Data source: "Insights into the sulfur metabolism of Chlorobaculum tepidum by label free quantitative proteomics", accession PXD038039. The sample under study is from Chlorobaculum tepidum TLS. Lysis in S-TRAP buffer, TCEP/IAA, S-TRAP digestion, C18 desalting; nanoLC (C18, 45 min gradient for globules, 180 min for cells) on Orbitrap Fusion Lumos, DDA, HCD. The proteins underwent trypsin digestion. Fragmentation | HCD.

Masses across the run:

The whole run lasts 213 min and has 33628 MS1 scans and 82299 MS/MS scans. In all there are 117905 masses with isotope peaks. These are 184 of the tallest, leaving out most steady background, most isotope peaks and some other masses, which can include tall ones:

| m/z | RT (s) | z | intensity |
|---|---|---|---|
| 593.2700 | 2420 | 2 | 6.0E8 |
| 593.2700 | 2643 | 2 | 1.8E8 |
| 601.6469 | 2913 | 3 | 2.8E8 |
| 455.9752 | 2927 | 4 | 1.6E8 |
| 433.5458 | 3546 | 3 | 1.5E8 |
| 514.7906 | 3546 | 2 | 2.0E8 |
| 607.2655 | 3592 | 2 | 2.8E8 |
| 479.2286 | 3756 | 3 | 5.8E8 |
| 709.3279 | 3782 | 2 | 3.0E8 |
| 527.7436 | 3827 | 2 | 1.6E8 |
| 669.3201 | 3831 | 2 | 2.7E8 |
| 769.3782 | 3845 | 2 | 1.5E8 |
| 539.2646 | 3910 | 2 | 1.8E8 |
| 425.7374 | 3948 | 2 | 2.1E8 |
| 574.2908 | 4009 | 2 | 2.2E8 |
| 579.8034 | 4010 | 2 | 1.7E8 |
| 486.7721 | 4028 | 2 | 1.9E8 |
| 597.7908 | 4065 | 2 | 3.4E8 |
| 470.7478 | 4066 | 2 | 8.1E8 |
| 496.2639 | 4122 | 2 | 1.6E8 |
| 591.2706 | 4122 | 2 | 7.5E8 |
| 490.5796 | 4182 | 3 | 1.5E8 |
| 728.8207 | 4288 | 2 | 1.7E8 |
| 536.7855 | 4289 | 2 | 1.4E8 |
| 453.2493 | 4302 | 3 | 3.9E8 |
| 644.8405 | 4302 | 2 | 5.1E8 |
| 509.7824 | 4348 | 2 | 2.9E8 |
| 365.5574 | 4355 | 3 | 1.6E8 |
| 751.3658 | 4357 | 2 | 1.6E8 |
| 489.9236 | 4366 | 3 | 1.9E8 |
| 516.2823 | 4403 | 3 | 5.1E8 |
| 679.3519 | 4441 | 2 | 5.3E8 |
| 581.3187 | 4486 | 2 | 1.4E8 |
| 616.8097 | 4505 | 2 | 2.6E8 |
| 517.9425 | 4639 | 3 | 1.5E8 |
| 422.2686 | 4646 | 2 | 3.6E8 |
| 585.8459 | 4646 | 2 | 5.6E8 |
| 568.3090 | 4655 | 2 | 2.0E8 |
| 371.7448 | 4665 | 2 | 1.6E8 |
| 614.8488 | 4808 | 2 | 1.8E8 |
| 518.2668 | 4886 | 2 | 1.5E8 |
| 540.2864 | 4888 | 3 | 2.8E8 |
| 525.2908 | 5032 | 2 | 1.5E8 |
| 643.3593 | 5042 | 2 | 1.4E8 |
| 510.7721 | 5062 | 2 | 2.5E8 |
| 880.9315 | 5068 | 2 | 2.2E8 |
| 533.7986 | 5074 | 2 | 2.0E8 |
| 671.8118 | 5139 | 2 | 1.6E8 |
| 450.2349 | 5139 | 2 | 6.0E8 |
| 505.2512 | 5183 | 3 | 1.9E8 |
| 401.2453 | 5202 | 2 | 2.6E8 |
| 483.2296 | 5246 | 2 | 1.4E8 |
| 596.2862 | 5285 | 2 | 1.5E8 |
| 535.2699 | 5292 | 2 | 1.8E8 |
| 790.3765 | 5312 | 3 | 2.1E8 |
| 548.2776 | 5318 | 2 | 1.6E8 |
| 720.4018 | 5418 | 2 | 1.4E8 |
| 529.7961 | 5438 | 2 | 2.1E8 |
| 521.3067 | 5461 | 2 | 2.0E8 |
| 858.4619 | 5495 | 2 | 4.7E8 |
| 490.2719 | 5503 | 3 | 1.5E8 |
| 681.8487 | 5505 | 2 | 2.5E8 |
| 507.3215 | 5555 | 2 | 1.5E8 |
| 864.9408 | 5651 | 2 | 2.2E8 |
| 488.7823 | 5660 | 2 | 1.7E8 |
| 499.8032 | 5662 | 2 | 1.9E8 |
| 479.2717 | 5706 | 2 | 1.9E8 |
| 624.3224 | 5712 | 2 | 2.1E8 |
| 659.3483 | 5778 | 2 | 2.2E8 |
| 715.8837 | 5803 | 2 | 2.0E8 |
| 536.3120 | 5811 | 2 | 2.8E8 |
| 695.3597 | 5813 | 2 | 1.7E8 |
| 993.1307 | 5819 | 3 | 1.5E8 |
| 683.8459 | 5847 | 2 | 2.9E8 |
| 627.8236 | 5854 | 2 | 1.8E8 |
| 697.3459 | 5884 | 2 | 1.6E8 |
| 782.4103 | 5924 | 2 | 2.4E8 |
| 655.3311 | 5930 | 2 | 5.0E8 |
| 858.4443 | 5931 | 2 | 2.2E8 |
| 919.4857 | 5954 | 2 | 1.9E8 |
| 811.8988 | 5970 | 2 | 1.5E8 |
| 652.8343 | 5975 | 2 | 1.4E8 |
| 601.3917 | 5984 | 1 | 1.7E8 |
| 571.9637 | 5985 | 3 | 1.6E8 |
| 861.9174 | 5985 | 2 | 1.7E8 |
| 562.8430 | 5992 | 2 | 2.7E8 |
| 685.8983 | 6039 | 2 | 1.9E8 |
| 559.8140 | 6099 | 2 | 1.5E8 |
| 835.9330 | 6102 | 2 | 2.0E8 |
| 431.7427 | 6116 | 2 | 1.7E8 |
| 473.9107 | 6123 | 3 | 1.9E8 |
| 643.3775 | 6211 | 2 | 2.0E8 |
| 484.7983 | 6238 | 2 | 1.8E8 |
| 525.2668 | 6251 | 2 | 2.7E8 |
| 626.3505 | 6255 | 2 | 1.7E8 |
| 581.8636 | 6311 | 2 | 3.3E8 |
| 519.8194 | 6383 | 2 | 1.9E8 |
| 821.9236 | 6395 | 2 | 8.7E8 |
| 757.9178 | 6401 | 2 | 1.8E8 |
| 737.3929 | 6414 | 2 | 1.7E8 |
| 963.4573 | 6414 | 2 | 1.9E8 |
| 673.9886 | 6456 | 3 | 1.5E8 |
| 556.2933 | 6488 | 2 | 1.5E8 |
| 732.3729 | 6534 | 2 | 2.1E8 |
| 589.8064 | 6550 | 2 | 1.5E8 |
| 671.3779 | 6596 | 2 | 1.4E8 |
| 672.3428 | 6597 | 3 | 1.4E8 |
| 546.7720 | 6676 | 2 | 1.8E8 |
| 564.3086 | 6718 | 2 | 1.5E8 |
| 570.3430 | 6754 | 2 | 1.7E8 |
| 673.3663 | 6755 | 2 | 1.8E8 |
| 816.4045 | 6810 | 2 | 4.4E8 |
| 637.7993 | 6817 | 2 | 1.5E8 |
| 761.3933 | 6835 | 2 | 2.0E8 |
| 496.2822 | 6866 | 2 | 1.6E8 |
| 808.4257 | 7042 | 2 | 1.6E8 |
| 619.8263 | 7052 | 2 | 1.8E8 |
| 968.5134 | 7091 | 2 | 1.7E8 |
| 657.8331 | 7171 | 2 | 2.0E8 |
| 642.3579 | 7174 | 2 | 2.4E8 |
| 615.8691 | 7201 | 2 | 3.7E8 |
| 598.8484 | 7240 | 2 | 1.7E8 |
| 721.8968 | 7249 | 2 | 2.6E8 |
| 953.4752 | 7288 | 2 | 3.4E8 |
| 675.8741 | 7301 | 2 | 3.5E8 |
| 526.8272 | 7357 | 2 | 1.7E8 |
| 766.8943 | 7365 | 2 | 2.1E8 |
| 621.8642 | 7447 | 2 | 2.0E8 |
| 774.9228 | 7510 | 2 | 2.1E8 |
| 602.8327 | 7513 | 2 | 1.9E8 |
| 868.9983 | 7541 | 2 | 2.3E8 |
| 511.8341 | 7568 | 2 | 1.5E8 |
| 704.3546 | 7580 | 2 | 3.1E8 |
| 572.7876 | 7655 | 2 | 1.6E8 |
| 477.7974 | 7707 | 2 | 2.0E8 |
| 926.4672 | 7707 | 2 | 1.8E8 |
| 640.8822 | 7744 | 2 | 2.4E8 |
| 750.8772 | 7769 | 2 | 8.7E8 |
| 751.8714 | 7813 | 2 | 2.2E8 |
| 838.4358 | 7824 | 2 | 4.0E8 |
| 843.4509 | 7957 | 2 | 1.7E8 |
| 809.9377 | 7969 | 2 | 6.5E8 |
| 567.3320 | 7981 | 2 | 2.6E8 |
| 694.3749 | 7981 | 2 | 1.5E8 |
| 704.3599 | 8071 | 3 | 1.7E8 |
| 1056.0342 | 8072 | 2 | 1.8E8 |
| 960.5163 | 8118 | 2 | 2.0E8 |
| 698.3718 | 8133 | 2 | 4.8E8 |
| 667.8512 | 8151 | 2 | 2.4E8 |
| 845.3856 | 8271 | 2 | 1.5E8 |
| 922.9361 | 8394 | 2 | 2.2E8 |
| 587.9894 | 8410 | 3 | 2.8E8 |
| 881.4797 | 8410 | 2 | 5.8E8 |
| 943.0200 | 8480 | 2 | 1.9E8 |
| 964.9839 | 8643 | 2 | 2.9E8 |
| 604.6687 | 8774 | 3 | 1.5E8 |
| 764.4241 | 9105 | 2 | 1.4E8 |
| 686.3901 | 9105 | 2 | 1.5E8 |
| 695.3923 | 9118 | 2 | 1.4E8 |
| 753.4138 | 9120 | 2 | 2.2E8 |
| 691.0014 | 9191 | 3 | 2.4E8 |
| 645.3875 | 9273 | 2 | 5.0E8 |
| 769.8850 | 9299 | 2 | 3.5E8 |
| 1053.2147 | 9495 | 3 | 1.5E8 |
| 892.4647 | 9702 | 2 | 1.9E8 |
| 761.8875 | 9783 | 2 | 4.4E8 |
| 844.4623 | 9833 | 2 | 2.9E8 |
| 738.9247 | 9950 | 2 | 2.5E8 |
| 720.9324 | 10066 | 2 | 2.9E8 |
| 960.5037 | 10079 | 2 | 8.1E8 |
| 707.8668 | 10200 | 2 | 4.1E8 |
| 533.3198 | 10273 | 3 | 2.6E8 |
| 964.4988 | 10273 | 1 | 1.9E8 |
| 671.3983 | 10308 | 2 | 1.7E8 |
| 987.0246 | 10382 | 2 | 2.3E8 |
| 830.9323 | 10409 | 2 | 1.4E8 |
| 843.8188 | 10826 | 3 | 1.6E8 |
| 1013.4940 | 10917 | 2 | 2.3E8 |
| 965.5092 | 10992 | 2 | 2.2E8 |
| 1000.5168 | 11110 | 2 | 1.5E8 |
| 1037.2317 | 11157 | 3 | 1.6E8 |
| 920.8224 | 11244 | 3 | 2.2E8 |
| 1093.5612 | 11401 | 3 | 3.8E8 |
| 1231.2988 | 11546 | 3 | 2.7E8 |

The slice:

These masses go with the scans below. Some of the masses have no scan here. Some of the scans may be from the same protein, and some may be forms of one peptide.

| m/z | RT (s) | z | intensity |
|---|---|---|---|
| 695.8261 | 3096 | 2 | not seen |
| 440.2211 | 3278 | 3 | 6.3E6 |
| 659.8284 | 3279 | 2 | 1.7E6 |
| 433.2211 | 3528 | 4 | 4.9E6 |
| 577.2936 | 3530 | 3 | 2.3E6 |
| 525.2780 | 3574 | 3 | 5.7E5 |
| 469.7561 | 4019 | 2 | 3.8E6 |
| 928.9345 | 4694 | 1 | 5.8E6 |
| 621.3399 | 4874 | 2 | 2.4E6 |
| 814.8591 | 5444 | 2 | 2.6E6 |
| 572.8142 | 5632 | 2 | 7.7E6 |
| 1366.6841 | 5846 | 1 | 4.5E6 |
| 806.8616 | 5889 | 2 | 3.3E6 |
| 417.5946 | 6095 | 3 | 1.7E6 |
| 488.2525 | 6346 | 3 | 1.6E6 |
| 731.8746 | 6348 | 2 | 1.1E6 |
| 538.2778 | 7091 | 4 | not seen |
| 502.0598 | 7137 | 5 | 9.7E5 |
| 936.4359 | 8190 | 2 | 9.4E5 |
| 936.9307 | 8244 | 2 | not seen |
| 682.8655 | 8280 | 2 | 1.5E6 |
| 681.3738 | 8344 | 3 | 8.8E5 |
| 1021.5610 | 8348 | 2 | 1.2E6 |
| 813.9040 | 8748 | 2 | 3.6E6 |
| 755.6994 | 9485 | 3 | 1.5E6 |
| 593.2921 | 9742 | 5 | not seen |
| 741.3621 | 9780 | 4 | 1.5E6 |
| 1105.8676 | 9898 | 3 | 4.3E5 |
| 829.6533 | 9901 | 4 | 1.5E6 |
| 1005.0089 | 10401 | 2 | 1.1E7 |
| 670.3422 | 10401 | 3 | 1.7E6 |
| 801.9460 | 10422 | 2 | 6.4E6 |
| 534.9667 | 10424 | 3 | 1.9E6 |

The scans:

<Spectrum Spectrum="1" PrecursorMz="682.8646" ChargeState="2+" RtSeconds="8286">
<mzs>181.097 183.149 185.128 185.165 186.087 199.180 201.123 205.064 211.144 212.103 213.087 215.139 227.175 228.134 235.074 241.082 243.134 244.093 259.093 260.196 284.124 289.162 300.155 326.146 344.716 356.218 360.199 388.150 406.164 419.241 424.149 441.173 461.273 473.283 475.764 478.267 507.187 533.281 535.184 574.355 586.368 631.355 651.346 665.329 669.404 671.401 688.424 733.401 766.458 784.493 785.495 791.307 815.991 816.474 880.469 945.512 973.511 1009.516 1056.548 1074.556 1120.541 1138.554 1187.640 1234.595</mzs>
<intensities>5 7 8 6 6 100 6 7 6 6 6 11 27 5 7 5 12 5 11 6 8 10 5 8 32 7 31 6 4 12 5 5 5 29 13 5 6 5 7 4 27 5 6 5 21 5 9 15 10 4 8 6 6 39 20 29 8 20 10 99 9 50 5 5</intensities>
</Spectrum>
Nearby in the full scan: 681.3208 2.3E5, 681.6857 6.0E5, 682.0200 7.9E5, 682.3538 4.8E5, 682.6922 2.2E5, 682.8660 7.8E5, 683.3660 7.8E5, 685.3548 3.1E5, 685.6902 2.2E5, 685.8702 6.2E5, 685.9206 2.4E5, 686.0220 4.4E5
First choice: LIEEFM[Oxidation]LLANR - 0.99
Source protein: Ribonuclease R (rnr, Q8KF23)
Annotation: 199.180 -> a2, 227.175 -> b2, 289.162 -> y2, 356.218 -> b3, 360.199 -> y3, 388.150 -> EEF-H2O internal, 406.164 -> EEF internal, 473.283 -> y4, 586.368 -> y5, 669.404 -> y6-CH4SO, 733.401 -> y6, 816.474 -> y7-CH4SO, 880.469 -> y7, 945.512 -> y8-CH4SO, 1009.516 -> y8, 1074.556 -> y9-CH4SO, 1120.541 -> y9-H2O, 1138.554 -> y9, 1187.640 -> y10-CH4SO

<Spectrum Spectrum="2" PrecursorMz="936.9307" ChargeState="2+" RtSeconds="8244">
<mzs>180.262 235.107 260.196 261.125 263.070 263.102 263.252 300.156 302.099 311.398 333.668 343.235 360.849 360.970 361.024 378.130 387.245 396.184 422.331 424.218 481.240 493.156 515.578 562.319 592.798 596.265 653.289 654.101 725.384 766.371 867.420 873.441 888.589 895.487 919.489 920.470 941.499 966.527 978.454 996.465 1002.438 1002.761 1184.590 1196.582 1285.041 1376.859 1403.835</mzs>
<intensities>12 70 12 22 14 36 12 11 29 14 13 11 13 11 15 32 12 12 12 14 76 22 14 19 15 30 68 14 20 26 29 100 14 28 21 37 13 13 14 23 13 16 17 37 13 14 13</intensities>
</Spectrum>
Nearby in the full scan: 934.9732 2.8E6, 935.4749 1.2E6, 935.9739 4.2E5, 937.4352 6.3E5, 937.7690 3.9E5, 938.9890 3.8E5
First choice: DFDDALSIETLGN[Deamidated]GGGYK - 0.99
Source protein: Ribonuclease R (rnr, Q8KF23)
Annotation: 235.107 -> a2, 263.102 -> b2, 300.156 -> DAL internal, 302.099 -> DDA internal, 378.130 -> b3, 424.218 -> y4, 481.240 -> y5, 493.156 -> b4, 596.265 -> y6, 653.289 -> y7, 766.371 -> y8, 867.420 -> y9, 978.454 -> y10-H2O, 996.465 -> y10, 1196.582 -> y12

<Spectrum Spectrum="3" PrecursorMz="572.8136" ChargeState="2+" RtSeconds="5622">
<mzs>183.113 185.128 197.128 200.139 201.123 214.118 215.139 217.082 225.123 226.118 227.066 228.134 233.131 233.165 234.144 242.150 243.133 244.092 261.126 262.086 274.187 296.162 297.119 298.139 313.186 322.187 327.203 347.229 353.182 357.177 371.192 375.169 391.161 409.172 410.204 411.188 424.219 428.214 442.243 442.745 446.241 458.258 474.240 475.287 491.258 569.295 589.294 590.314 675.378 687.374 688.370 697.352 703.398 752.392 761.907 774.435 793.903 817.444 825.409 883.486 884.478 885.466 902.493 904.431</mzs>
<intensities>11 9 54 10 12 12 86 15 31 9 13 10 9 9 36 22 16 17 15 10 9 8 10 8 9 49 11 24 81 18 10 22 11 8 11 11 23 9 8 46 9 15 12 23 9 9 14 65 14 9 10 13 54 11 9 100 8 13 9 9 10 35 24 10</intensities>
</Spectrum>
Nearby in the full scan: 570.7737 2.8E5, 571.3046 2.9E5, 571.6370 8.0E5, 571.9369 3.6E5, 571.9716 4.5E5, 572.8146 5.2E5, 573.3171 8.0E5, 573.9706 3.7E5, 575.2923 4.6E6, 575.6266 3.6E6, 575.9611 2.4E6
First choice: ELQALDQLSK - 0.99
Source protein: Ribonuclease R (rnr, Q8KF23)
Annotation: 183.113 -> LS-H2O internal, 185.128 -> AL internal, 201.123 -> LS internal, 215.139 -> a2, 225.123 -> b2-H2O, 234.144 -> y2, 242.150 -> LQ internal, 243.133 -> b2, 244.092 -> DQ internal, 313.186 -> LQA internal, 347.229 -> y3, 353.182 -> b3-H2O, 357.177 -> LDQ internal, 371.192 -> b3, 424.219 -> b4-H2O, 428.214 -> QALD internal, 442.745 -> y8-H2O 2+, 458.258 -> y4-NH3, 475.287 -> y4, 590.314 -> y5, 703.398 -> y6, 774.435 -> y7, 884.478 -> y8-H2O, 885.466 -> y8-NH3, 902.493 -> y8

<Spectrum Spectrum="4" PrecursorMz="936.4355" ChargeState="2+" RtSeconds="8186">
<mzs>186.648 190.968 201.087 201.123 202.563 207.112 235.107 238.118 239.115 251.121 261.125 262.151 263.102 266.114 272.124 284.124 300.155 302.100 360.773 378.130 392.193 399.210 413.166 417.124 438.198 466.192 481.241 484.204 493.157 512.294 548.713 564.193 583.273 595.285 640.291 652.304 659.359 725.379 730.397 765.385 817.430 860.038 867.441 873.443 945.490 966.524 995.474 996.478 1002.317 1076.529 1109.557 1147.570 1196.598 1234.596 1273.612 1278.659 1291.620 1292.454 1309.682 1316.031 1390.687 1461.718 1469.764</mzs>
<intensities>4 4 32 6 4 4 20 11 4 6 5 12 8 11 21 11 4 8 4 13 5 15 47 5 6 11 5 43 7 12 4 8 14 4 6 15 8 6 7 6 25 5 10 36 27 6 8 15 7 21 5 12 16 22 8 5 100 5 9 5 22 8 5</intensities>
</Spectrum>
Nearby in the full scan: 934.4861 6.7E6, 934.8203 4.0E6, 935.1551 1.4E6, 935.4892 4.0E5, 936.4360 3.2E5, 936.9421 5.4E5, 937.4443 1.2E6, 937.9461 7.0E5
Against scan 2, this peptide measures about 0.99 Da lighter. Recurring here: that scan's b2, b3, b4 and y5. Shifted by that mass: that scan's y6 to 595.285, y7 to 652.304, y8 to 765.385, y10 to 995.474.
First choice: DFDDALSIETLGNGGGYK - 0.90
Source protein: Ribonuclease R (rnr, Q8KF23)
Annotation: 235.107 -> a2, 263.102 -> b2, 378.130 -> b3, 481.241 -> y5, 493.157 -> b4, 564.193 -> b5, 595.285 -> y6, 652.304 -> y7, 765.385 -> y8, 995.474 -> y10

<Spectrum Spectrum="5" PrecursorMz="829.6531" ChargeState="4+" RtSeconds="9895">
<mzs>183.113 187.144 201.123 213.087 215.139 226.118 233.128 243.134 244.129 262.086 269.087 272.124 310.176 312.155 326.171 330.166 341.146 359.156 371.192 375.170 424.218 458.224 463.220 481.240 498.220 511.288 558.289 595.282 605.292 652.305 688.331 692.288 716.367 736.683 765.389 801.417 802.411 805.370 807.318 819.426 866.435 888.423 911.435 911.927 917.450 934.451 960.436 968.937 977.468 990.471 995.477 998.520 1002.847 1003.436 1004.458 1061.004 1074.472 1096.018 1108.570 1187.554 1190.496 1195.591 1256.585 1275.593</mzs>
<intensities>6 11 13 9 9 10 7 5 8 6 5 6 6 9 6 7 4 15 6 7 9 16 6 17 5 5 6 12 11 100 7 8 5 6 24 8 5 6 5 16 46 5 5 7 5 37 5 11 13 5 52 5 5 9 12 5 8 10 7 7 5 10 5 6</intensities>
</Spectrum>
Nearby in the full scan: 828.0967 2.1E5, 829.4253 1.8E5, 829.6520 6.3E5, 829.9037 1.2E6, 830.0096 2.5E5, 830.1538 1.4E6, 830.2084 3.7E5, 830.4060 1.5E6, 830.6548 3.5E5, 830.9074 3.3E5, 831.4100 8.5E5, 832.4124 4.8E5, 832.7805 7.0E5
Against scan 4, the neutral mass is about 1443.73 Da heavier. Shared peaks include that scan's y5, y6, y7, y8 and y10.
First choice: DKDVFTIDPVDAKDFDDALSIETLGNGGGYK - 0.99
Source protein: Ribonuclease R (rnr, Q8KF23)
Annotation: 183.113 -> LS-H2O internal, 187.144 -> TI-CO internal, 201.123 -> LS internal, 213.087 -> DP internal, 215.139 -> TI internal, 226.118 -> b2-H2O, 243.134 -> IE internal, 244.129 -> b2, 310.176 -> y2, 312.155 -> DPV internal, 326.171 -> IDP internal, 330.166 -> TID internal, 341.146 -> b3-H2O, 359.156 -> b3, 424.218 -> y4, 458.224 -> b4, 463.220 -> DVFT internal, 481.240 -> y5, 511.288 -> PVDAK internal, 595.282 -> y6, 605.292 -> b5, 652.305 -> y7, 688.331 -> b6-H2O, 736.683 -> b20 3+, 765.389 -> y8, 801.417 -> b7-H2O, 819.426 -> b7, 866.435 -> y9, 911.435 -> b16 2+, 934.451 -> b8, 960.436 -> b17-NH3 2+, 968.937 -> b17 2+, 977.468 -> y10-H2O, 995.477 -> y10, 1004.458 -> b18 2+, 1061.004 -> b19 2+, 1108.570 -> y11, 1195.591 -> y12

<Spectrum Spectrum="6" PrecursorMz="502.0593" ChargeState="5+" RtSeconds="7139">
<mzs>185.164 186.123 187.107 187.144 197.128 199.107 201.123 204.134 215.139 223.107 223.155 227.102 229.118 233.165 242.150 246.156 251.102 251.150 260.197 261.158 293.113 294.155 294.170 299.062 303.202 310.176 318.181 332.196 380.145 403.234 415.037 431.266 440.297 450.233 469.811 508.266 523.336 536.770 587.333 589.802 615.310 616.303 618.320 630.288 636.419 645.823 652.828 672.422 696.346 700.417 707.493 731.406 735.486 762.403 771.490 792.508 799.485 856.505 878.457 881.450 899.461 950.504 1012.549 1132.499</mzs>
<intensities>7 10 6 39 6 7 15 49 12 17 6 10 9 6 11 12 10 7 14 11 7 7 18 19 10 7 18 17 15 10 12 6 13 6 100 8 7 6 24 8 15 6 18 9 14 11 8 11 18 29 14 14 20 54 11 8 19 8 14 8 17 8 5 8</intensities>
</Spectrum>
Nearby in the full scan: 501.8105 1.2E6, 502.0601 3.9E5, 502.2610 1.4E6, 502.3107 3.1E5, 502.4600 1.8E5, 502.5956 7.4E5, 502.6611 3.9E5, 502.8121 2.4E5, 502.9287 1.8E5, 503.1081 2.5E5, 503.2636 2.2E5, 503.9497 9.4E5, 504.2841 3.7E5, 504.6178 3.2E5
First choice: VGVHIADVSHYVPENSALDKEAR - 0.90
Source protein: Ribonuclease R (rnr, Q8KF23)
Annotation: 246.156 -> y2, 508.266 -> b10 2+, 589.802 -> b11 2+, 615.310 -> y11 2+, 618.320 -> y5, 731.406 -> y6
Likely also present: RGLLM[Oxidation]LVGK (2+), giving 204.134 -> y2, 303.202 -> y3, 440.297 -> b4, 587.333 -> b5, 700.417 -> b6, 799.485 -> b7, 856.505 -> b8

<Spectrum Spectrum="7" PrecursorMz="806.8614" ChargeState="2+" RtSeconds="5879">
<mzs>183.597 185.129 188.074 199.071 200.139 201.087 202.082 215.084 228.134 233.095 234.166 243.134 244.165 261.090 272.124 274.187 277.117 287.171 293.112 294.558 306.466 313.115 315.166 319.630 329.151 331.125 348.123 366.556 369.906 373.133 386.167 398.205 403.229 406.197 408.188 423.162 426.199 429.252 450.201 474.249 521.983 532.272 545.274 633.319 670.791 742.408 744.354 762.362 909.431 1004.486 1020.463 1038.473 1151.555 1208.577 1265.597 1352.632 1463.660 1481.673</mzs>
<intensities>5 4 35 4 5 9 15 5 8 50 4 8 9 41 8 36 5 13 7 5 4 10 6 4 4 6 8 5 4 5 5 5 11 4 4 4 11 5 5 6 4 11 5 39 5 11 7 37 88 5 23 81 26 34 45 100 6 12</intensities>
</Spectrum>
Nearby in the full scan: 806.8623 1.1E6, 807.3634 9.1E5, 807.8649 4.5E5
First choice: MESGGLEFETEEVR - 0.99
Source protein: Ribonuclease R (rnr, Q8KF23)
Annotation: 202.082 -> SGG internal, 228.134 -> GGL internal, 233.095 -> a2, 243.134 -> LE internal, 261.090 -> b2, 274.187 -> y2, 277.117 -> EF internal, 315.166 -> SGGL internal, 331.125 -> ESGG internal, 348.123 -> b3, 403.229 -> y3, 532.272 -> y4, 633.319 -> y5, 744.354 -> y6-H2O, 762.362 -> y6, 909.431 -> y7, 1020.463 -> y8-H2O, 1038.473 -> y8, 1151.555 -> y9, 1208.577 -> y10, 1265.597 -> y11, 1352.632 -> y12, 1463.660 -> y13-H2O, 1481.673 -> y13

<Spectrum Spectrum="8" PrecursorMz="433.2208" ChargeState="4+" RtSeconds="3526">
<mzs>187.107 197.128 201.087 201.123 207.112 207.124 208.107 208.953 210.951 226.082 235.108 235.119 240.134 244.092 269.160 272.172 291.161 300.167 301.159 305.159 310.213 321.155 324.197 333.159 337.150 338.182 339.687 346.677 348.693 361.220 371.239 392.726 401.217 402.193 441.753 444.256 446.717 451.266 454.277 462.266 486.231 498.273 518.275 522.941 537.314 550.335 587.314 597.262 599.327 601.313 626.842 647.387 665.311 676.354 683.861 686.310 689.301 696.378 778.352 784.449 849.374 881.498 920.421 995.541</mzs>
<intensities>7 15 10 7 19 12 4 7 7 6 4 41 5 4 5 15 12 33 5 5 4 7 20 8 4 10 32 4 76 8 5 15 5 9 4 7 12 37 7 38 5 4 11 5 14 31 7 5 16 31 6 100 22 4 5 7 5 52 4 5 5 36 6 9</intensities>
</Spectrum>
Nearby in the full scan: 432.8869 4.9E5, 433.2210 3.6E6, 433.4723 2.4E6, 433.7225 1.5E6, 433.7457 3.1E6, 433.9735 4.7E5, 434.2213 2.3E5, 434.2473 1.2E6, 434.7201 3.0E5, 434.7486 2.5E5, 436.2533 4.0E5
First choice: YAENEKNPHPVIYR - 0.99
Source protein: Ribonuclease R (rnr, Q8KF23)
Annotation: 207.112 -> a2, 235.108 -> b2, 310.213 -> PVI internal, 321.155 -> y2-NH3, 324.197 -> y5 2+, 338.182 -> y2, 392.726 -> y6 2+, 451.266 -> y3, 486.231 -> NEKN internal, 498.273 -> y8 2+, 522.941 -> y13 3+, 550.335 -> y4, 626.842 -> y10 2+, 647.387 -> y5, 683.861 -> y11 2+, 784.449 -> y6, 849.374 -> b7, 881.498 -> y7, 995.541 -> y8

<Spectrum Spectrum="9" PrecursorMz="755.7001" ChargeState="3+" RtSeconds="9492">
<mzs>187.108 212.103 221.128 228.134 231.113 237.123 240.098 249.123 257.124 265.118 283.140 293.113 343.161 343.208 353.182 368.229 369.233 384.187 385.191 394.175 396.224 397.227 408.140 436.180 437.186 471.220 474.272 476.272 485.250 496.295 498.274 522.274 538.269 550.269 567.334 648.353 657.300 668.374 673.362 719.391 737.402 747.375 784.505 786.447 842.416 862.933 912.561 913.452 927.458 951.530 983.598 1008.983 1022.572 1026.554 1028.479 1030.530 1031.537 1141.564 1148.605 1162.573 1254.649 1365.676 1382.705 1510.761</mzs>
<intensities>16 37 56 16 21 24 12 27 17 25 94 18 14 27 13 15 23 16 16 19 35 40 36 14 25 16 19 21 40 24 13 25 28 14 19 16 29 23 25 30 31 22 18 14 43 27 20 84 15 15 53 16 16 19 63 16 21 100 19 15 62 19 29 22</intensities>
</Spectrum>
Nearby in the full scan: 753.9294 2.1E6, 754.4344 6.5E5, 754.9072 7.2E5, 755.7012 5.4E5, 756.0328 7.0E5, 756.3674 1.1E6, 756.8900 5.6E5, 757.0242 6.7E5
First choice: FTYEDVQQILDAGKGDYFR - 0.99
Source protein: Ribonuclease R (rnr, Q8KF23)
Annotation: 221.128 -> a2, 228.134 -> VQ internal, 231.113 -> b2-H2O, 237.123 -> TY-CO internal, 249.123 -> b2, 257.124 -> QQ internal, 265.118 -> TY internal, 293.113 -> YE internal, 343.161 -> DVQ internal, 384.187 -> a3, 394.175 -> b3-H2O, 408.140 -> YED internal, 471.220 -> DVQQ internal, 485.250 -> y3, 657.300 -> y5, 747.375 -> y13-NH3 2+, 842.416 -> y7, 862.933 -> y15 2+, 913.452 -> y8, 927.458 -> y16 2+, 1008.983 -> y17 2+, 1028.479 -> y9, 1141.564 -> y10, 1254.649 -> y11, 1365.676 -> y12-NH3, 1382.705 -> y12, 1510.761 -> y13
Likely also present: RANISPLGAAAFAGSTLPLDPAR (3+), giving 343.208 -> y3, 668.374 -> y6, 1022.572 -> b11, 1026.554 -> y10

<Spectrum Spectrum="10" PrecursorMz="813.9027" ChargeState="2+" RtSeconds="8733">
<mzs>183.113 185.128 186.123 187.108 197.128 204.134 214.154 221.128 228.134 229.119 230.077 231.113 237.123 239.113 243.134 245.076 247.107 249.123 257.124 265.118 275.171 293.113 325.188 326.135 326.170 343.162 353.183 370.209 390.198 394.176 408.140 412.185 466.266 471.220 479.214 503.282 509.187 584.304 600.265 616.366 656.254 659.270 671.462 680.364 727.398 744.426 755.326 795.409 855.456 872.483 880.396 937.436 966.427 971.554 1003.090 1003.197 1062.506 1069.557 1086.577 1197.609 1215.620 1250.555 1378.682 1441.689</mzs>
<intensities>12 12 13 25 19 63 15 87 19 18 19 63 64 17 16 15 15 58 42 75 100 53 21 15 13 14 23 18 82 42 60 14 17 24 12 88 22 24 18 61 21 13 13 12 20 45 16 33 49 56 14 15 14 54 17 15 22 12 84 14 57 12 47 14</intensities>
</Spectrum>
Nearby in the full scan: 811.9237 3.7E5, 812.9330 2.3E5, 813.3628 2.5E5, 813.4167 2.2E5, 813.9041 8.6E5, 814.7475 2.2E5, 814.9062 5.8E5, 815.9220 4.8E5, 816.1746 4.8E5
Against scan 9, the neutral mass is about 638.29 Da lighter. The peaks in common include that scan's b2. Shifted by that mass: that scan's y7 to 204.134 (y2 here), y8 to 275.171 (y3 here), y9 to 390.198 (y4 here), y10 to 503.282 (y5 here), y11 to 616.366 (y6 here).
First choice: FTYEDVQQILDAGK - 0.99
Source protein: Ribonuclease R (rnr, Q8KF23)
Annotation: 186.123 -> y2-H2O, 187.108 -> y2-NH3, 204.134 -> y2, 221.128 -> a2, 228.134 -> VQ internal, 229.119 -> LD internal, 231.113 -> b2-H2O, 237.123 -> TY-CO internal, 245.076 -> ED internal, 247.107 -> TY-H2O internal, 249.123 -> b2, 257.124 -> QQ internal, 265.118 -> TY internal, 275.171 -> y3, 293.113 -> YE internal, 343.162 -> DVQ internal, 370.209 -> QQI internal, 390.198 -> y4, 394.176 -> b3-H2O, 408.140 -> YED internal, 412.185 -> b3, 471.220 -> DVQQ internal, 503.282 -> y5, 509.187 -> TYED internal, 616.366 -> y6, 656.254 -> b5, 727.398 -> y7-NH3, 744.426 -> y7, 755.326 -> b6, 855.456 -> y8-NH3, 872.483 -> y8, 971.554 -> y9, 1069.557 -> y10-NH3, 1086.577 -> y10, 1197.609 -> y11-H2O, 1215.620 -> y11, 1378.682 -> y12

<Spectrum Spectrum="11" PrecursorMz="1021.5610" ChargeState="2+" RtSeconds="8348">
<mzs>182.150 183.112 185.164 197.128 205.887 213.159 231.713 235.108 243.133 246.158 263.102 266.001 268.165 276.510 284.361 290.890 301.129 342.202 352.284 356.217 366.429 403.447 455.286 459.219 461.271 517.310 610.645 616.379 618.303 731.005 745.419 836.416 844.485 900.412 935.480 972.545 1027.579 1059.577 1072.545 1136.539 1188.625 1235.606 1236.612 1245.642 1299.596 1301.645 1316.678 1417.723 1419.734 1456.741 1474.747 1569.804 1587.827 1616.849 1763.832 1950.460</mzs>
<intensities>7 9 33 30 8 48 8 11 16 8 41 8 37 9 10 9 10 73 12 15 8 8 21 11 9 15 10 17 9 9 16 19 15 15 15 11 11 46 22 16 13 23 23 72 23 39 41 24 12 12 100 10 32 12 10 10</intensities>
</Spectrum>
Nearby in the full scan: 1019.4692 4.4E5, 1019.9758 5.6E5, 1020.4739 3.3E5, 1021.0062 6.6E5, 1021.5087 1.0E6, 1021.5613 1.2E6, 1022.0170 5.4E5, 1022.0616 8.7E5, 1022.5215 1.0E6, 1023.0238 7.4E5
First choice: VIEILGTAGESQVEVSAIAR - 0.99
Source protein: Ribonuclease R (rnr, Q8KF23)
Annotation: 185.164 -> a2, 213.159 -> b2, 243.133 -> IE internal, 246.158 -> y2, 342.202 -> b3, 356.217 -> IEI internal, 455.286 -> b4, 517.310 -> y5, 616.379 -> y6, 745.419 -> y7, 844.485 -> y8, 972.545 -> y9, 1059.577 -> y10, 1188.625 -> y11, 1245.642 -> y12, 1316.678 -> y13, 1417.723 -> y14, 1456.741 -> y15-H2O, 1474.747 -> y15, 1587.827 -> y16

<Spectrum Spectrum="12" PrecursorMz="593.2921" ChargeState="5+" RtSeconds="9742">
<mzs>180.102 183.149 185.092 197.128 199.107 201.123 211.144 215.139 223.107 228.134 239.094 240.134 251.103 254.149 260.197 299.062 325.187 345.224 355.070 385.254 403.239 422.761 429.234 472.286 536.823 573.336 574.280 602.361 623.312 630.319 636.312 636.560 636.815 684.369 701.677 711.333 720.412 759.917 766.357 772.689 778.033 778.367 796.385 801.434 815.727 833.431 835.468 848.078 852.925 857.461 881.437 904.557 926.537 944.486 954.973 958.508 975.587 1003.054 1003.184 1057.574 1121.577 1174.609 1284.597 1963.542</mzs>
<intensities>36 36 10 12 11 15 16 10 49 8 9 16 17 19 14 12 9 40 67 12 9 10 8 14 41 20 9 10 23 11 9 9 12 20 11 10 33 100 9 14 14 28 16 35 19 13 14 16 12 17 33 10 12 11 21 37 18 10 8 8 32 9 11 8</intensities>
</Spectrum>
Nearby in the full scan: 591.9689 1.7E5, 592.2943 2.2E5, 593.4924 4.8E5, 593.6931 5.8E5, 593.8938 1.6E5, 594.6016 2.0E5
First choice: AVYSPLNDGHFGLGFEHYTHFTSPIR - 0.99
Source protein: Ribonuclease R (rnr, Q8KF23)
Annotation: 228.134 -> y4-NH3 2+, 325.187 -> PLN internal, 385.254 -> y3, 429.234 -> y7 2+, 472.286 -> y4, 573.336 -> y5, 701.677 -> y18 3+, 778.033 -> y20 3+, 778.367 -> y20 3+ M+1, 796.385 -> y13 2+, 815.727 -> y21 3+, 848.078 -> y22 3+, 852.925 -> y14 2+, 857.461 -> y7, 881.437 -> y15 2+, 954.973 -> y16 2+, 958.508 -> y8, 1121.577 -> y9

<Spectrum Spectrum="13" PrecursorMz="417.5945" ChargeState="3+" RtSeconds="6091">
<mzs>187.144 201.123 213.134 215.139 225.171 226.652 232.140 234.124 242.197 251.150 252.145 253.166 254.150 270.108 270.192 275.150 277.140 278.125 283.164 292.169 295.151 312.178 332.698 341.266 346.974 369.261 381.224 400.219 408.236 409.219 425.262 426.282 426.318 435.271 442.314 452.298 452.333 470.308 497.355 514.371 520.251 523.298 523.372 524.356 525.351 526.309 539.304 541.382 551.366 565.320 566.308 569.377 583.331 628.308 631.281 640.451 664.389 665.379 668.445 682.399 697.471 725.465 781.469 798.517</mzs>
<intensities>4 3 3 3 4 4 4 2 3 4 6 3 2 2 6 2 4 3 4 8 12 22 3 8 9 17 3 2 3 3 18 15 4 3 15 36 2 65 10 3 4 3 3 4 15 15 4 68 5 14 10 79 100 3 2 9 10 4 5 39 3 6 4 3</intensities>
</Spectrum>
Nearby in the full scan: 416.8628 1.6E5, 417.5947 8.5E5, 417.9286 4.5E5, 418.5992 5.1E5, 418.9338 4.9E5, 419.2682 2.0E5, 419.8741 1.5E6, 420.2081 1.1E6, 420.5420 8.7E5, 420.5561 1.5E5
First choice: RLVTVVGTLHR - 0.99
Source protein: Ribonuclease R (rnr, Q8KF23)
Annotation: 187.144 -> TL-CO internal, 201.123 -> VT internal, 213.134 -> y3 2+, 215.139 -> TL internal, 226.652 -> b4-H2O 2+, 242.197 -> a2, 251.150 -> LH internal, 253.166 -> b2-NH3, 270.192 -> b2, 283.164 -> y5-H2O 2+, 292.169 -> y5 2+, 295.151 -> y2-NH3, 312.178 -> y2, 332.698 -> y6-H2O 2+, 341.266 -> a3, 369.261 -> b3, 408.236 -> y3-NH3, 409.219 -> GTLH internal, 425.262 -> y3, 442.314 -> a4, 452.298 -> b4-H2O, 470.308 -> b4, 526.309 -> y4, 541.382 -> a5, 551.366 -> b5-H2O, 565.320 -> y5-H2O, 566.308 -> y5-NH3, 569.377 -> b5, 583.331 -> y5, 640.451 -> a6, 664.389 -> y6-H2O, 665.379 -> y6-NH3, 668.445 -> b6, 682.399 -> y6, 697.471 -> a7, 725.465 -> b7, 781.469 -> y7

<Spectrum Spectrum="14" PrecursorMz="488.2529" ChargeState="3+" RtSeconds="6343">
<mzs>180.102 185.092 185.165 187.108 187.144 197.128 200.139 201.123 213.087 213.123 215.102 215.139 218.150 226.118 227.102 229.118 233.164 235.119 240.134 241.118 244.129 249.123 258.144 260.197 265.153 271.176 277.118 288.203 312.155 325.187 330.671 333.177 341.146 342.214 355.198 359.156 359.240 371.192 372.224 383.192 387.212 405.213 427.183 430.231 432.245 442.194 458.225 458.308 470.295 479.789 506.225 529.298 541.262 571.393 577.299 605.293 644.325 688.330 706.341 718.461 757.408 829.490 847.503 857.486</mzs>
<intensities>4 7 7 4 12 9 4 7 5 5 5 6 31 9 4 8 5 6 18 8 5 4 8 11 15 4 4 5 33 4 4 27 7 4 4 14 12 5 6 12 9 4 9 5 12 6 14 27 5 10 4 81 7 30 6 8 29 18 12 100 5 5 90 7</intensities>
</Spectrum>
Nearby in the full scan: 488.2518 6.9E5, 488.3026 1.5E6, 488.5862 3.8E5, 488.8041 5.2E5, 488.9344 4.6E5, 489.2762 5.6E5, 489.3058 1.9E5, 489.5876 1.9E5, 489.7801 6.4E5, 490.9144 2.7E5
Relative to scan 5, this peptide measures about 1852.85 Da lighter. The peaks in common include that scan's b2, b3, b4 and b5.
First choice: DKDVFTIDPVDAK - 0.99
Source protein: Ribonuclease R (rnr, Q8KF23)
Annotation: 200.139 -> y2-H2O, 201.123 -> y2-NH3, 218.150 -> y2, 226.118 -> b2-H2O, 227.102 -> b2-NH3, 244.129 -> b2, 265.153 -> y5 2+, 312.155 -> DPV internal, 333.177 -> y3, 341.146 -> b3-H2O, 359.156 -> b3, 383.192 -> PVDA internal, 427.183 -> DPVD internal, 430.231 -> a4, 432.245 -> y4, 458.225 -> b4, 529.298 -> y5, 577.299 -> a5, 605.293 -> b5, 644.325 -> y6, 688.330 -> b6-H2O, 706.341 -> b6, 757.408 -> y7
Likely also present: KEFLVALR (2+), giving 258.144 -> b2, 288.203 -> y2, 359.240 -> y3, 405.213 -> b3, 458.308 -> y4, 571.393 -> y5, 718.461 -> y6, 847.503 -> y7

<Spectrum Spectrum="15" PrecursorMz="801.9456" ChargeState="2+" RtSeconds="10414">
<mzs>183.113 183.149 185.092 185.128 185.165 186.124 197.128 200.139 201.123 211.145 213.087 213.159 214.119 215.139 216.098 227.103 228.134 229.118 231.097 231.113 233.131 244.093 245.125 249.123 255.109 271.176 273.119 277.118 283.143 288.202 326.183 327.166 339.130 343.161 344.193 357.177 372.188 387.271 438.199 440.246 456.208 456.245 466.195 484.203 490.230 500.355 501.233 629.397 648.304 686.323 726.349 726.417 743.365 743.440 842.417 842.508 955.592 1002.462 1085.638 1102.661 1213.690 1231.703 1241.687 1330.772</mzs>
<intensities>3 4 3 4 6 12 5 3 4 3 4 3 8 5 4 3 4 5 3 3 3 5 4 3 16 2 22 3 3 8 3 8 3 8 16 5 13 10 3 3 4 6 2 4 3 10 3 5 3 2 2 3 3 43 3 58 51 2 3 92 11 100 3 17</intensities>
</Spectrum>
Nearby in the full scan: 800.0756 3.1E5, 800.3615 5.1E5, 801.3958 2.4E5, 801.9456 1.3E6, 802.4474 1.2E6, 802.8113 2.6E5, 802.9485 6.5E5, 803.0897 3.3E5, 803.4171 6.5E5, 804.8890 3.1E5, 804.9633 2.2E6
First choice: GTNVEFLVNELVLR - 0.99
Source protein: Ribonuclease R (rnr, Q8KF23)
Annotation: 185.165 -> LV-CO internal, 186.124 -> NV-CO internal, 201.123 -> VE-CO internal, 213.159 -> LV internal, 214.119 -> NV internal, 216.098 -> TN internal, 229.118 -> VE internal, 244.093 -> NE internal, 245.125 -> a3, 249.123 -> EF-CO internal, 255.109 -> b3-H2O, 271.176 -> y2-NH3, 273.119 -> b3, 277.118 -> EF internal, 288.202 -> y2, 343.161 -> NVE internal, 344.193 -> a4, 357.177 -> NEL internal, 372.188 -> b4, 387.271 -> y3, 456.245 -> LVNE internal, 484.203 -> b5-NH3, 490.230 -> NVEF internal, 500.355 -> y4, 501.233 -> b5, 629.397 -> y5, 648.304 -> b6, 726.417 -> y6-NH3, 743.365 -> b7-H2O, 743.440 -> y6, 842.508 -> y7, 955.592 -> y8, 1085.638 -> y9-NH3, 1102.661 -> y9, 1213.690 -> y10-H2O, 1231.703 -> y10, 1330.772 -> y11

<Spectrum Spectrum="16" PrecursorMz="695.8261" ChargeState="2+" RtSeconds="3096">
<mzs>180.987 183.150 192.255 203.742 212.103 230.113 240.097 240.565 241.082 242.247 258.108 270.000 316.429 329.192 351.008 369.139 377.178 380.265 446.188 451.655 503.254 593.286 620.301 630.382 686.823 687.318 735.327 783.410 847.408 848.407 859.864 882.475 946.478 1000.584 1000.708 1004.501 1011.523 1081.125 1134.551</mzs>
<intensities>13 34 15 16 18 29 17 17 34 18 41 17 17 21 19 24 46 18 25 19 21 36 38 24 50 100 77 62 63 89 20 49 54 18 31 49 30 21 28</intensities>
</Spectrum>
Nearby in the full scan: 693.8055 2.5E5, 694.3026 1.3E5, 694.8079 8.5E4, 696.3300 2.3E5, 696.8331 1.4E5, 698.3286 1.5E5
First choice: QEEGVIDKDSDR - 0.99
Source protein: Ribonuclease R (rnr, Q8KF23)
Annotation: 230.113 -> a2, 240.097 -> b2-H2O, 241.082 -> b2-NH3, 258.108 -> b2, 369.139 -> b3-H2O, 377.178 -> y3, 446.188 -> DKDS internal, 620.301 -> y5, 686.823 -> parent-H2O 2+, 687.318 -> parent-NH3 2+, 735.327 -> y6, 848.407 -> y7, 1004.501 -> y9

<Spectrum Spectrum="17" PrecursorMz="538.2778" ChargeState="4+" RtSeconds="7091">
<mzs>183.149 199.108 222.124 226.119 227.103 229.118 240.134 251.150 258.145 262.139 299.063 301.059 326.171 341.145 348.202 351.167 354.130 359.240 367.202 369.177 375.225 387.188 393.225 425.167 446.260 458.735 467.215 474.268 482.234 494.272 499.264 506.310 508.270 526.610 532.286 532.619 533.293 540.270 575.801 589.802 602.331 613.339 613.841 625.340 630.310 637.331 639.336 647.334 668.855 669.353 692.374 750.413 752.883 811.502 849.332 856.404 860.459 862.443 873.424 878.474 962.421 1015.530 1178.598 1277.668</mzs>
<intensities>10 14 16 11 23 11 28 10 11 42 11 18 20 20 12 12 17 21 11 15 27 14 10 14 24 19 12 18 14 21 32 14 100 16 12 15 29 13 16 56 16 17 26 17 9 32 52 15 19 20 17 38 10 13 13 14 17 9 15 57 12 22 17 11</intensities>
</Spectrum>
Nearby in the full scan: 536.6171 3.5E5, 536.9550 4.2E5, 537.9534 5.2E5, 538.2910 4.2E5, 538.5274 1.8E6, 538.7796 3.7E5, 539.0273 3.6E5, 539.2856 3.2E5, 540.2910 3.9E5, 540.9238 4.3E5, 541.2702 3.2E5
Compared with scan 6, this peptide measures about 356.18 Da lighter. Recurring here: that scan's b10 2+ and b11 2+. Shifted by that mass: that scan's y5 to 262.139 (y2 here), y6 to 375.225 (y3 here).
First choice: VGVHIADVSHYVPENSALDK - 0.99
Source protein: Ribonuclease R (rnr, Q8KF23)
Annotation: 199.108 -> PE-CO internal, 227.103 -> PE internal, 229.118 -> LD internal, 251.150 -> HI internal, 258.145 -> y5-H2O 2+, 262.139 -> y2, 326.171 -> VPE internal, 341.145 -> PEN internal, 375.225 -> y3, 393.225 -> b4, 446.260 -> y4, 499.264 -> b10-H2O 2+, 506.310 -> b5, 508.270 -> b10 2+, 533.293 -> y5, 589.802 -> b11 2+, 630.310 -> y6-NH3, 639.336 -> b12 2+, 647.334 -> y6, 692.374 -> b7, 856.404 -> y8-NH3, 860.459 -> b9-H2O, 873.424 -> y8, 878.474 -> b9, 1015.530 -> b10, 1178.598 -> b11, 1277.668 -> b12
Likely also present: EKEPLHQIYDALR (3+), giving 359.240 -> y3, 387.188 -> b3, 474.268 -> y4, 637.331 -> y5, 750.413 -> y6, 862.443 -> b7

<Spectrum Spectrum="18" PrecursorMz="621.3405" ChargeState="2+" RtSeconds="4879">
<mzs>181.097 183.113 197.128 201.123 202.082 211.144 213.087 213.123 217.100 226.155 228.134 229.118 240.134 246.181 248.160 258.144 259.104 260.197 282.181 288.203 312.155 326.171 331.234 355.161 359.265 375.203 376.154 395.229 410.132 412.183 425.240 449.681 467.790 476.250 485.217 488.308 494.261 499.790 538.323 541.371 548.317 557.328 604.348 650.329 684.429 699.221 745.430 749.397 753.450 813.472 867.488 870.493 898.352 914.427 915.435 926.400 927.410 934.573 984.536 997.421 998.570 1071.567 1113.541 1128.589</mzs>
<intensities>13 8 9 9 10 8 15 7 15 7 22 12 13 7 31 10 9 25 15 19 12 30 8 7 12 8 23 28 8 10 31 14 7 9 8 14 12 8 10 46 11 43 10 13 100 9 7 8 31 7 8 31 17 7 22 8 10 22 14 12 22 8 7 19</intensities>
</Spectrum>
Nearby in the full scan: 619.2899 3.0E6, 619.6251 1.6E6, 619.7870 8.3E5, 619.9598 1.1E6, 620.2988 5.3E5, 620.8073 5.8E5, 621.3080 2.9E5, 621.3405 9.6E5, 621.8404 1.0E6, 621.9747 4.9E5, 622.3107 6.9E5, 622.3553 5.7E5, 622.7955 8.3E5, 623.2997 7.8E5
First choice: LGSNGEPVEVIK - 0.99
Source protein: Ribonuclease R (rnr, Q8KF23)
Annotation: 240.134 -> b3-H2O, 258.144 -> b3, 259.104 -> GSN internal, 260.197 -> y2, 326.171 -> EPV internal, 355.161 -> b4-NH3, 359.265 -> y3, 412.183 -> b5-NH3, 425.240 -> PVEV internal, 488.308 -> y4, 538.323 -> PVEVI internal, 684.429 -> y6, 813.472 -> y7, 870.493 -> y8, 984.536 -> y9, 1071.567 -> y10, 1128.589 -> y11
Likely also present: AKEDHSDDVNPDPLAIK (3+), giving 331.234 -> y3, 541.371 -> y5, 753.450 -> y7, 867.488 -> y8, 898.352 -> b8, 997.421 -> b9

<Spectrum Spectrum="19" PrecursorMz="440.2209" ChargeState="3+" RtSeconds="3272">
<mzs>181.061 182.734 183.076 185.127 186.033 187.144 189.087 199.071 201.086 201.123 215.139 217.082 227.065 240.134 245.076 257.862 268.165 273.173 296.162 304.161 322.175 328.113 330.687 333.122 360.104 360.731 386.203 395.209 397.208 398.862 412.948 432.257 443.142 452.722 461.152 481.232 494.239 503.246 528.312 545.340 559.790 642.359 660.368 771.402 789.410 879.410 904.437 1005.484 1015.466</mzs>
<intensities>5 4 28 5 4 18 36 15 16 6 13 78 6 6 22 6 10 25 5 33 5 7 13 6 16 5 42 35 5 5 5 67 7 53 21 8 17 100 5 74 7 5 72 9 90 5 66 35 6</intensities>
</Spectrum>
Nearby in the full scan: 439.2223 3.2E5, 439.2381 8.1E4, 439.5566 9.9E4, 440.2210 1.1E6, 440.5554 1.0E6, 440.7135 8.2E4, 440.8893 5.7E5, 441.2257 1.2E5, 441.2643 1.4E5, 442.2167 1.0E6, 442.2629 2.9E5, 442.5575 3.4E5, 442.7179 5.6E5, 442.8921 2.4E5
First choice: EAITDEDLKER - 0.99
Source protein: Ribonuclease R (rnr, Q8KF23)
Annotation: 183.076 -> b2-H2O, 185.127 -> AI internal, 187.144 -> IT-CO internal, 189.087 -> TD-CO internal, 199.071 -> TD-H2O internal, 201.086 -> b2, 215.139 -> IT internal, 217.082 -> TD internal, 227.065 -> DE-H2O internal, 245.076 -> DE internal, 273.173 -> y4 2+, 296.162 -> b3-H2O, 304.161 -> y2, 322.175 -> y5-NH3 2+, 330.687 -> y5 2+, 360.104 -> DED internal, 386.203 -> y6-H2O 2+, 395.209 -> y6 2+, 397.208 -> b4-H2O, 432.257 -> y3, 452.722 -> y7 2+, 461.152 -> TDED internal, 494.239 -> y8-H2O 2+, 503.246 -> y8 2+, 528.312 -> y4-NH3, 545.340 -> y4, 559.790 -> y9 2+, 642.359 -> y5-H2O, 660.368 -> y5, 771.402 -> y6-H2O, 789.410 -> y6, 904.437 -> y7, 1005.484 -> y8

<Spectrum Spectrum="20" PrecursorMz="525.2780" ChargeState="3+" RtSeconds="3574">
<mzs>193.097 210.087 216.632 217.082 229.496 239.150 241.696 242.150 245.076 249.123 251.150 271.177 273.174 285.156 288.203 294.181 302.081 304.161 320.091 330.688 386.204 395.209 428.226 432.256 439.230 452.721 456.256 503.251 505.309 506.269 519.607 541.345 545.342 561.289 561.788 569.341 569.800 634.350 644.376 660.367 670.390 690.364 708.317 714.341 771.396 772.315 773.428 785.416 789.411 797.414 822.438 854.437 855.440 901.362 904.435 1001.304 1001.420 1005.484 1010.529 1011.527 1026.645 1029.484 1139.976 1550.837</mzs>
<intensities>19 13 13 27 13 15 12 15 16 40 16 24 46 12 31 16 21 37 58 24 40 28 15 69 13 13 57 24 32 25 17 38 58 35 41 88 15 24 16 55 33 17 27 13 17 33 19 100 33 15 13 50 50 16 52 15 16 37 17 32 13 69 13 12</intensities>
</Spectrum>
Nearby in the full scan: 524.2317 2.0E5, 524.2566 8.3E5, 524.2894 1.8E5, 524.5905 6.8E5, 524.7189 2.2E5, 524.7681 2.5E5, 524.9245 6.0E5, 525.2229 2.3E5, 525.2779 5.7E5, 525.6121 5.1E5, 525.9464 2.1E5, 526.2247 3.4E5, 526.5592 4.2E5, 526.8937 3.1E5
Relative to scan 19, the neutral mass is about 255.17 Da heavier. Shared peaks include scan 19's y5, y5 2+, y6, y6 2+, y7, y7 2+, y8 and y8 2+. Moved by the same mass: scan 19's b2 to 456.256 (b4 here).
First choice: VREAITDEDLKER - 0.99
Source protein: Ribonuclease R (rnr, Q8KF23)
Annotation: 216.632 -> y3 2+, 217.082 -> TD internal, 239.150 -> b2-NH3, 245.076 -> DE internal, 273.174 -> y4 2+, 304.161 -> y2, 330.688 -> y5 2+, 386.204 -> y6-H2O 2+, 395.209 -> y6 2+, 432.256 -> y3, 439.230 -> b4-NH3, 452.721 -> y7 2+, 456.256 -> b4, 503.251 -> y8 2+, 519.607 -> parent-NH3 3+, 541.345 -> a5, 545.342 -> y4, 569.341 -> b5, 660.367 -> y5, 670.390 -> b6, 771.396 -> y6-H2O, 785.416 -> b7, 789.411 -> y6, 904.435 -> y7, 1005.484 -> y8, 1029.484 -> b9
Likely also present: DGM[Oxidation]LQGVGYETTKR (3+), giving 320.091 -> b3, 505.309 -> y4, 634.350 -> y5, 797.414 -> y6, 854.437 -> y7, 1010.529 -> y9

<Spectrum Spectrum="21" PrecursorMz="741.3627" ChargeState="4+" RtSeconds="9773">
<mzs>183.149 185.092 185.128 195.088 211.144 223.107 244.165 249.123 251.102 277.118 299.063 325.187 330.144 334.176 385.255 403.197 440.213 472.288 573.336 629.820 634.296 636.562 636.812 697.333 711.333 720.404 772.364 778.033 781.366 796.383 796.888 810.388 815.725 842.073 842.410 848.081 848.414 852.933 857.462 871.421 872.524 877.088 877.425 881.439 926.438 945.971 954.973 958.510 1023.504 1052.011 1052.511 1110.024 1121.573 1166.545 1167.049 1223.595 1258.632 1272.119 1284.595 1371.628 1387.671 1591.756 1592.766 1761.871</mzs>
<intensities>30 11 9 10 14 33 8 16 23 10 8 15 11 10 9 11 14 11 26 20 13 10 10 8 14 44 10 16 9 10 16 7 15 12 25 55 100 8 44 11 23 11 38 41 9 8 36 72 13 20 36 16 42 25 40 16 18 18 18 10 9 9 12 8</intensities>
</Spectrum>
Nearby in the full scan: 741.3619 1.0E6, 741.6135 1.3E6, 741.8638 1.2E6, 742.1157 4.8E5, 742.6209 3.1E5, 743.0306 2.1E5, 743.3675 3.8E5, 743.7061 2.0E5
Same neutral mass as scan 12, at another charge. Recurring here: that scan's y9, y13 2+, y14 2+, y15 2+, y16 2+, y20 3+, y21 3+ and y22 3+.
First choice: AVYSPLNDGHFGLGFEHYTHFTSPIR - 0.99
Source protein: Ribonuclease R (rnr, Q8KF23)
Annotation: 183.149 -> PL-CO internal, 185.092 -> SP internal, 195.088 -> GH internal, 211.144 -> PL internal, 223.107 -> YS-CO internal, 249.123 -> FT internal, 251.102 -> YS internal, 277.118 -> FE internal, 325.187 -> PLN internal, 334.176 -> b3, 385.255 -> y3, 403.197 -> b4-H2O, 440.213 -> PLND internal, 472.288 -> y4, 573.336 -> y5, 629.820 -> y10 2+, 634.296 -> PLNDGH internal, 720.404 -> y6, 778.033 -> y20 3+, 796.383 -> y13 2+, 796.888 -> y13 2+ M+1, 815.725 -> y21 3+, 842.410 -> b8-H2O, 848.081 -> y22 3+, 848.414 -> y22 3+ M+1, 852.933 -> y14 2+, 857.462 -> y7, 877.088 -> y23 3+, 881.439 -> y15 2+, 945.971 -> y16-H2O 2+, 954.973 -> y16 2+, 958.510 -> y8, 1023.504 -> y17 2+, 1052.011 -> y18 2+, 1052.511 -> y18 2+ M+1, 1121.573 -> y9, 1166.545 -> y20 2+, 1167.049 -> y20 2+ M+1, 1258.632 -> y10, 1387.671 -> y11, 1591.756 -> y13, 1592.766 -> y13 M+1, 1761.871 -> y15

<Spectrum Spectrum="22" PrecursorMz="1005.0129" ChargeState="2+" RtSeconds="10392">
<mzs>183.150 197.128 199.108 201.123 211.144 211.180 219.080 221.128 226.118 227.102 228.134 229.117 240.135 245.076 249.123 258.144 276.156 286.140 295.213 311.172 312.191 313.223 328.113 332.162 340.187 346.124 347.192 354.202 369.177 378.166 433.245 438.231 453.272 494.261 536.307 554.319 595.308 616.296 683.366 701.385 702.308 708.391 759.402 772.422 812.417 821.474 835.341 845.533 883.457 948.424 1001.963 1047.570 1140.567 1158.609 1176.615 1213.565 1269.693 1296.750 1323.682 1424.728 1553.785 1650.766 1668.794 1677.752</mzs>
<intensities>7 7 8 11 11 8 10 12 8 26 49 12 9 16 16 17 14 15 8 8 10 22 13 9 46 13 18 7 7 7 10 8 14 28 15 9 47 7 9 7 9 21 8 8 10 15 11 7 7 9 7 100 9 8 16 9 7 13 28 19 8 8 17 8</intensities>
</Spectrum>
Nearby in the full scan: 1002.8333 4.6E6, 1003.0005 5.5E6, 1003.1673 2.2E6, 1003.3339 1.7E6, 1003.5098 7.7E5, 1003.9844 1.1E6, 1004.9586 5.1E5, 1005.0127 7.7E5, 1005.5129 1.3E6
First choice: GLGIDETFEPELLTFAEK - 0.99
Source protein: Ribonuclease R (rnr, Q8KF23)
Annotation: 199.108 -> EP-CO internal, 201.123 -> ID-CO internal, 221.128 -> TF-CO internal, 227.102 -> EP internal, 228.134 -> b3, 229.117 -> ID internal, 245.076 -> DE internal, 249.123 -> TF internal, 258.144 -> y2-H2O, 276.156 -> y2, 286.140 -> GID internal, 328.113 -> DET-H2O internal, 340.187 -> PEL internal, 346.124 -> DET internal, 347.192 -> y3, 378.166 -> ETF internal, 433.245 -> LTFA internal, 438.231 -> b5-H2O, 453.272 -> PELL internal, 494.261 -> y4, 554.319 -> PELLT internal, 595.308 -> y5, 701.385 -> PELLTF internal, 708.391 -> y6, 821.474 -> y7, 1047.570 -> y9, 1158.609 -> y10-H2O, 1176.615 -> y10, 1323.682 -> y11, 1424.728 -> y12, 1553.785 -> y13, 1668.794 -> y14

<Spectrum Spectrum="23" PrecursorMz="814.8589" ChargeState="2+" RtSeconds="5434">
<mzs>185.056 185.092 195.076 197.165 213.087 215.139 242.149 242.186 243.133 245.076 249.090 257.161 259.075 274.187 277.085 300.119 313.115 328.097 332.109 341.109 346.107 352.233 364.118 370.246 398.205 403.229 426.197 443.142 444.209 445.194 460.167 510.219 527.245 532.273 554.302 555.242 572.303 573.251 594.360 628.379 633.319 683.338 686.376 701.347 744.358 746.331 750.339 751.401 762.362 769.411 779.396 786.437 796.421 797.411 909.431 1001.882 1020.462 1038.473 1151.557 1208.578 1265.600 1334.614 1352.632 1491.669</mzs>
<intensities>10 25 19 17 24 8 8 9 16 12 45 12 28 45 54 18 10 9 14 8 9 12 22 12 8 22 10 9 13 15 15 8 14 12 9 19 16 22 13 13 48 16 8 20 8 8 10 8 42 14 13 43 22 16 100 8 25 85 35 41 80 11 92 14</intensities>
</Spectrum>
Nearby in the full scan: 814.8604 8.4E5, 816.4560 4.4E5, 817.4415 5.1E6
Against scan 7, this peptide measures about 15.99 Da heavier. The peaks in common include that scan's y5, y6, y7, y8, y9, y10, y11 and y12. Shifted by that mass: scan 7's b2 to 277.085, b3 to 364.118.
First choice: M[Oxidation]ESGGLEFETEEVR - 0.99
Source protein: Ribonuclease R (rnr, Q8KF23)
Annotation: 213.087 -> b2-CH4SO, 215.139 -> LE-CO internal, 243.133 -> LE internal, 249.090 -> a2, 257.161 -> y2-NH3, 259.075 -> b2-H2O, 274.187 -> y2, 277.085 -> b2, 300.119 -> b3-CH4SO, 346.107 -> b3-H2O, 364.118 -> b3, 403.229 -> y3, 527.245 -> b6-CH4SO, 532.273 -> y4, 633.319 -> y5, 744.358 -> y6-H2O, 762.362 -> y6, 909.431 -> y7, 1020.462 -> y8-H2O, 1038.473 -> y8, 1151.557 -> y9, 1208.578 -> y10, 1265.600 -> y11, 1334.614 -> y12-H2O, 1352.632 -> y12

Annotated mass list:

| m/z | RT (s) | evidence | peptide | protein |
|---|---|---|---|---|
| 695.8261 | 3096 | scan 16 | QEEGVIDKDSDR | rnr |
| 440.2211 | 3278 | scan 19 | EAITDEDLKER | rnr |
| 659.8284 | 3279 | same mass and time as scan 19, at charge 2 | EAITDEDLKER | rnr |
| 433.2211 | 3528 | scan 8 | YAENEKNPHPVIYR | rnr |
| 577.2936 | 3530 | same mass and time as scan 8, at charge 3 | YAENEKNPHPVIYR | rnr |
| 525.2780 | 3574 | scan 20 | VREAITDEDLKER | rnr |
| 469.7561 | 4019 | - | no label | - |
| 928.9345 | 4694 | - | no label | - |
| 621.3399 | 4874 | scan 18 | LGSNGEPVEVIK | rnr |
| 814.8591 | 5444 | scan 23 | M[Oxidation]ESGGLEFETEEVR | rnr |
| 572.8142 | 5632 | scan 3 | ELQALDQLSK | rnr |
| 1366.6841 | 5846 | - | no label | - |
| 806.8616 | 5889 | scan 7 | MESGGLEFETEEVR | rnr |
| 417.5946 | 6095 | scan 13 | RLVTVVGTLHR | rnr |
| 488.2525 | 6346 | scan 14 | DKDVFTIDPVDAK | rnr |
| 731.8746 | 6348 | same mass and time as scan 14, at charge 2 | DKDVFTIDPVDAK | rnr |
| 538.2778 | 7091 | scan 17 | VGVHIADVSHYVPENSALDK | rnr |
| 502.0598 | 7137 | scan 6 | VGVHIADVSHYVPENSALDKEAR | rnr |
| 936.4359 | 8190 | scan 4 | DFDDALSIETLGNGGGYK | rnr |
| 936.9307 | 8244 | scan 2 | DFDDALSIETLGN[Deamidated]GGGYK | rnr |
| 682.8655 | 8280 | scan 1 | LIEEFM[Oxidation]LLANR | rnr |
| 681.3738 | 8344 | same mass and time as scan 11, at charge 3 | VIEILGTAGESQVEVSAIAR | rnr |
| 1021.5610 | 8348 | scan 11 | VIEILGTAGESQVEVSAIAR | rnr |
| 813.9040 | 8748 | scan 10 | FTYEDVQQILDAGK | rnr |
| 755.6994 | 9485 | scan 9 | FTYEDVQQILDAGKGDYFR | rnr |
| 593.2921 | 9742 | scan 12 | AVYSPLNDGHFGLGFEHYTHFTSPIR | rnr |
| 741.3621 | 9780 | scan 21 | AVYSPLNDGHFGLGFEHYTHFTSPIR | rnr |
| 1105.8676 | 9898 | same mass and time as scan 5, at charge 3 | DKDVFTIDPVDAKDFDDALSIETLGNGGGYK | rnr |
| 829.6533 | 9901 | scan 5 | DKDVFTIDPVDAKDFDDALSIETLGNGGGYK | rnr |
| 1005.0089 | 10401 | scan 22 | GLGIDETFEPELLTFAEK | rnr |
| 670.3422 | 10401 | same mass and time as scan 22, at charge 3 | GLGIDETFEPELLTFAEK | rnr |
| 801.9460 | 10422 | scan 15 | GTNVEFLVNELVLR | rnr |
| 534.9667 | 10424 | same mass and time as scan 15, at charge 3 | GTNVEFLVNELVLR | rnr |

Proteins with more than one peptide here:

- Scans 1, 2, 3, 4, 5, 6, 7, 8, 9, 10, 11, 12, 13, 14, 15, 16, 17, 18, 19, 20, 21, 22 and 23: 20 peptides of Ribonuclease R (rnr, Q8KF23). These scans cover residues 20-31, 138-148, 199-249, 254-307, 371-399, 406-419, 422-433, 442-452, 462-475, 525-538 and 543-568 of its 720 residues.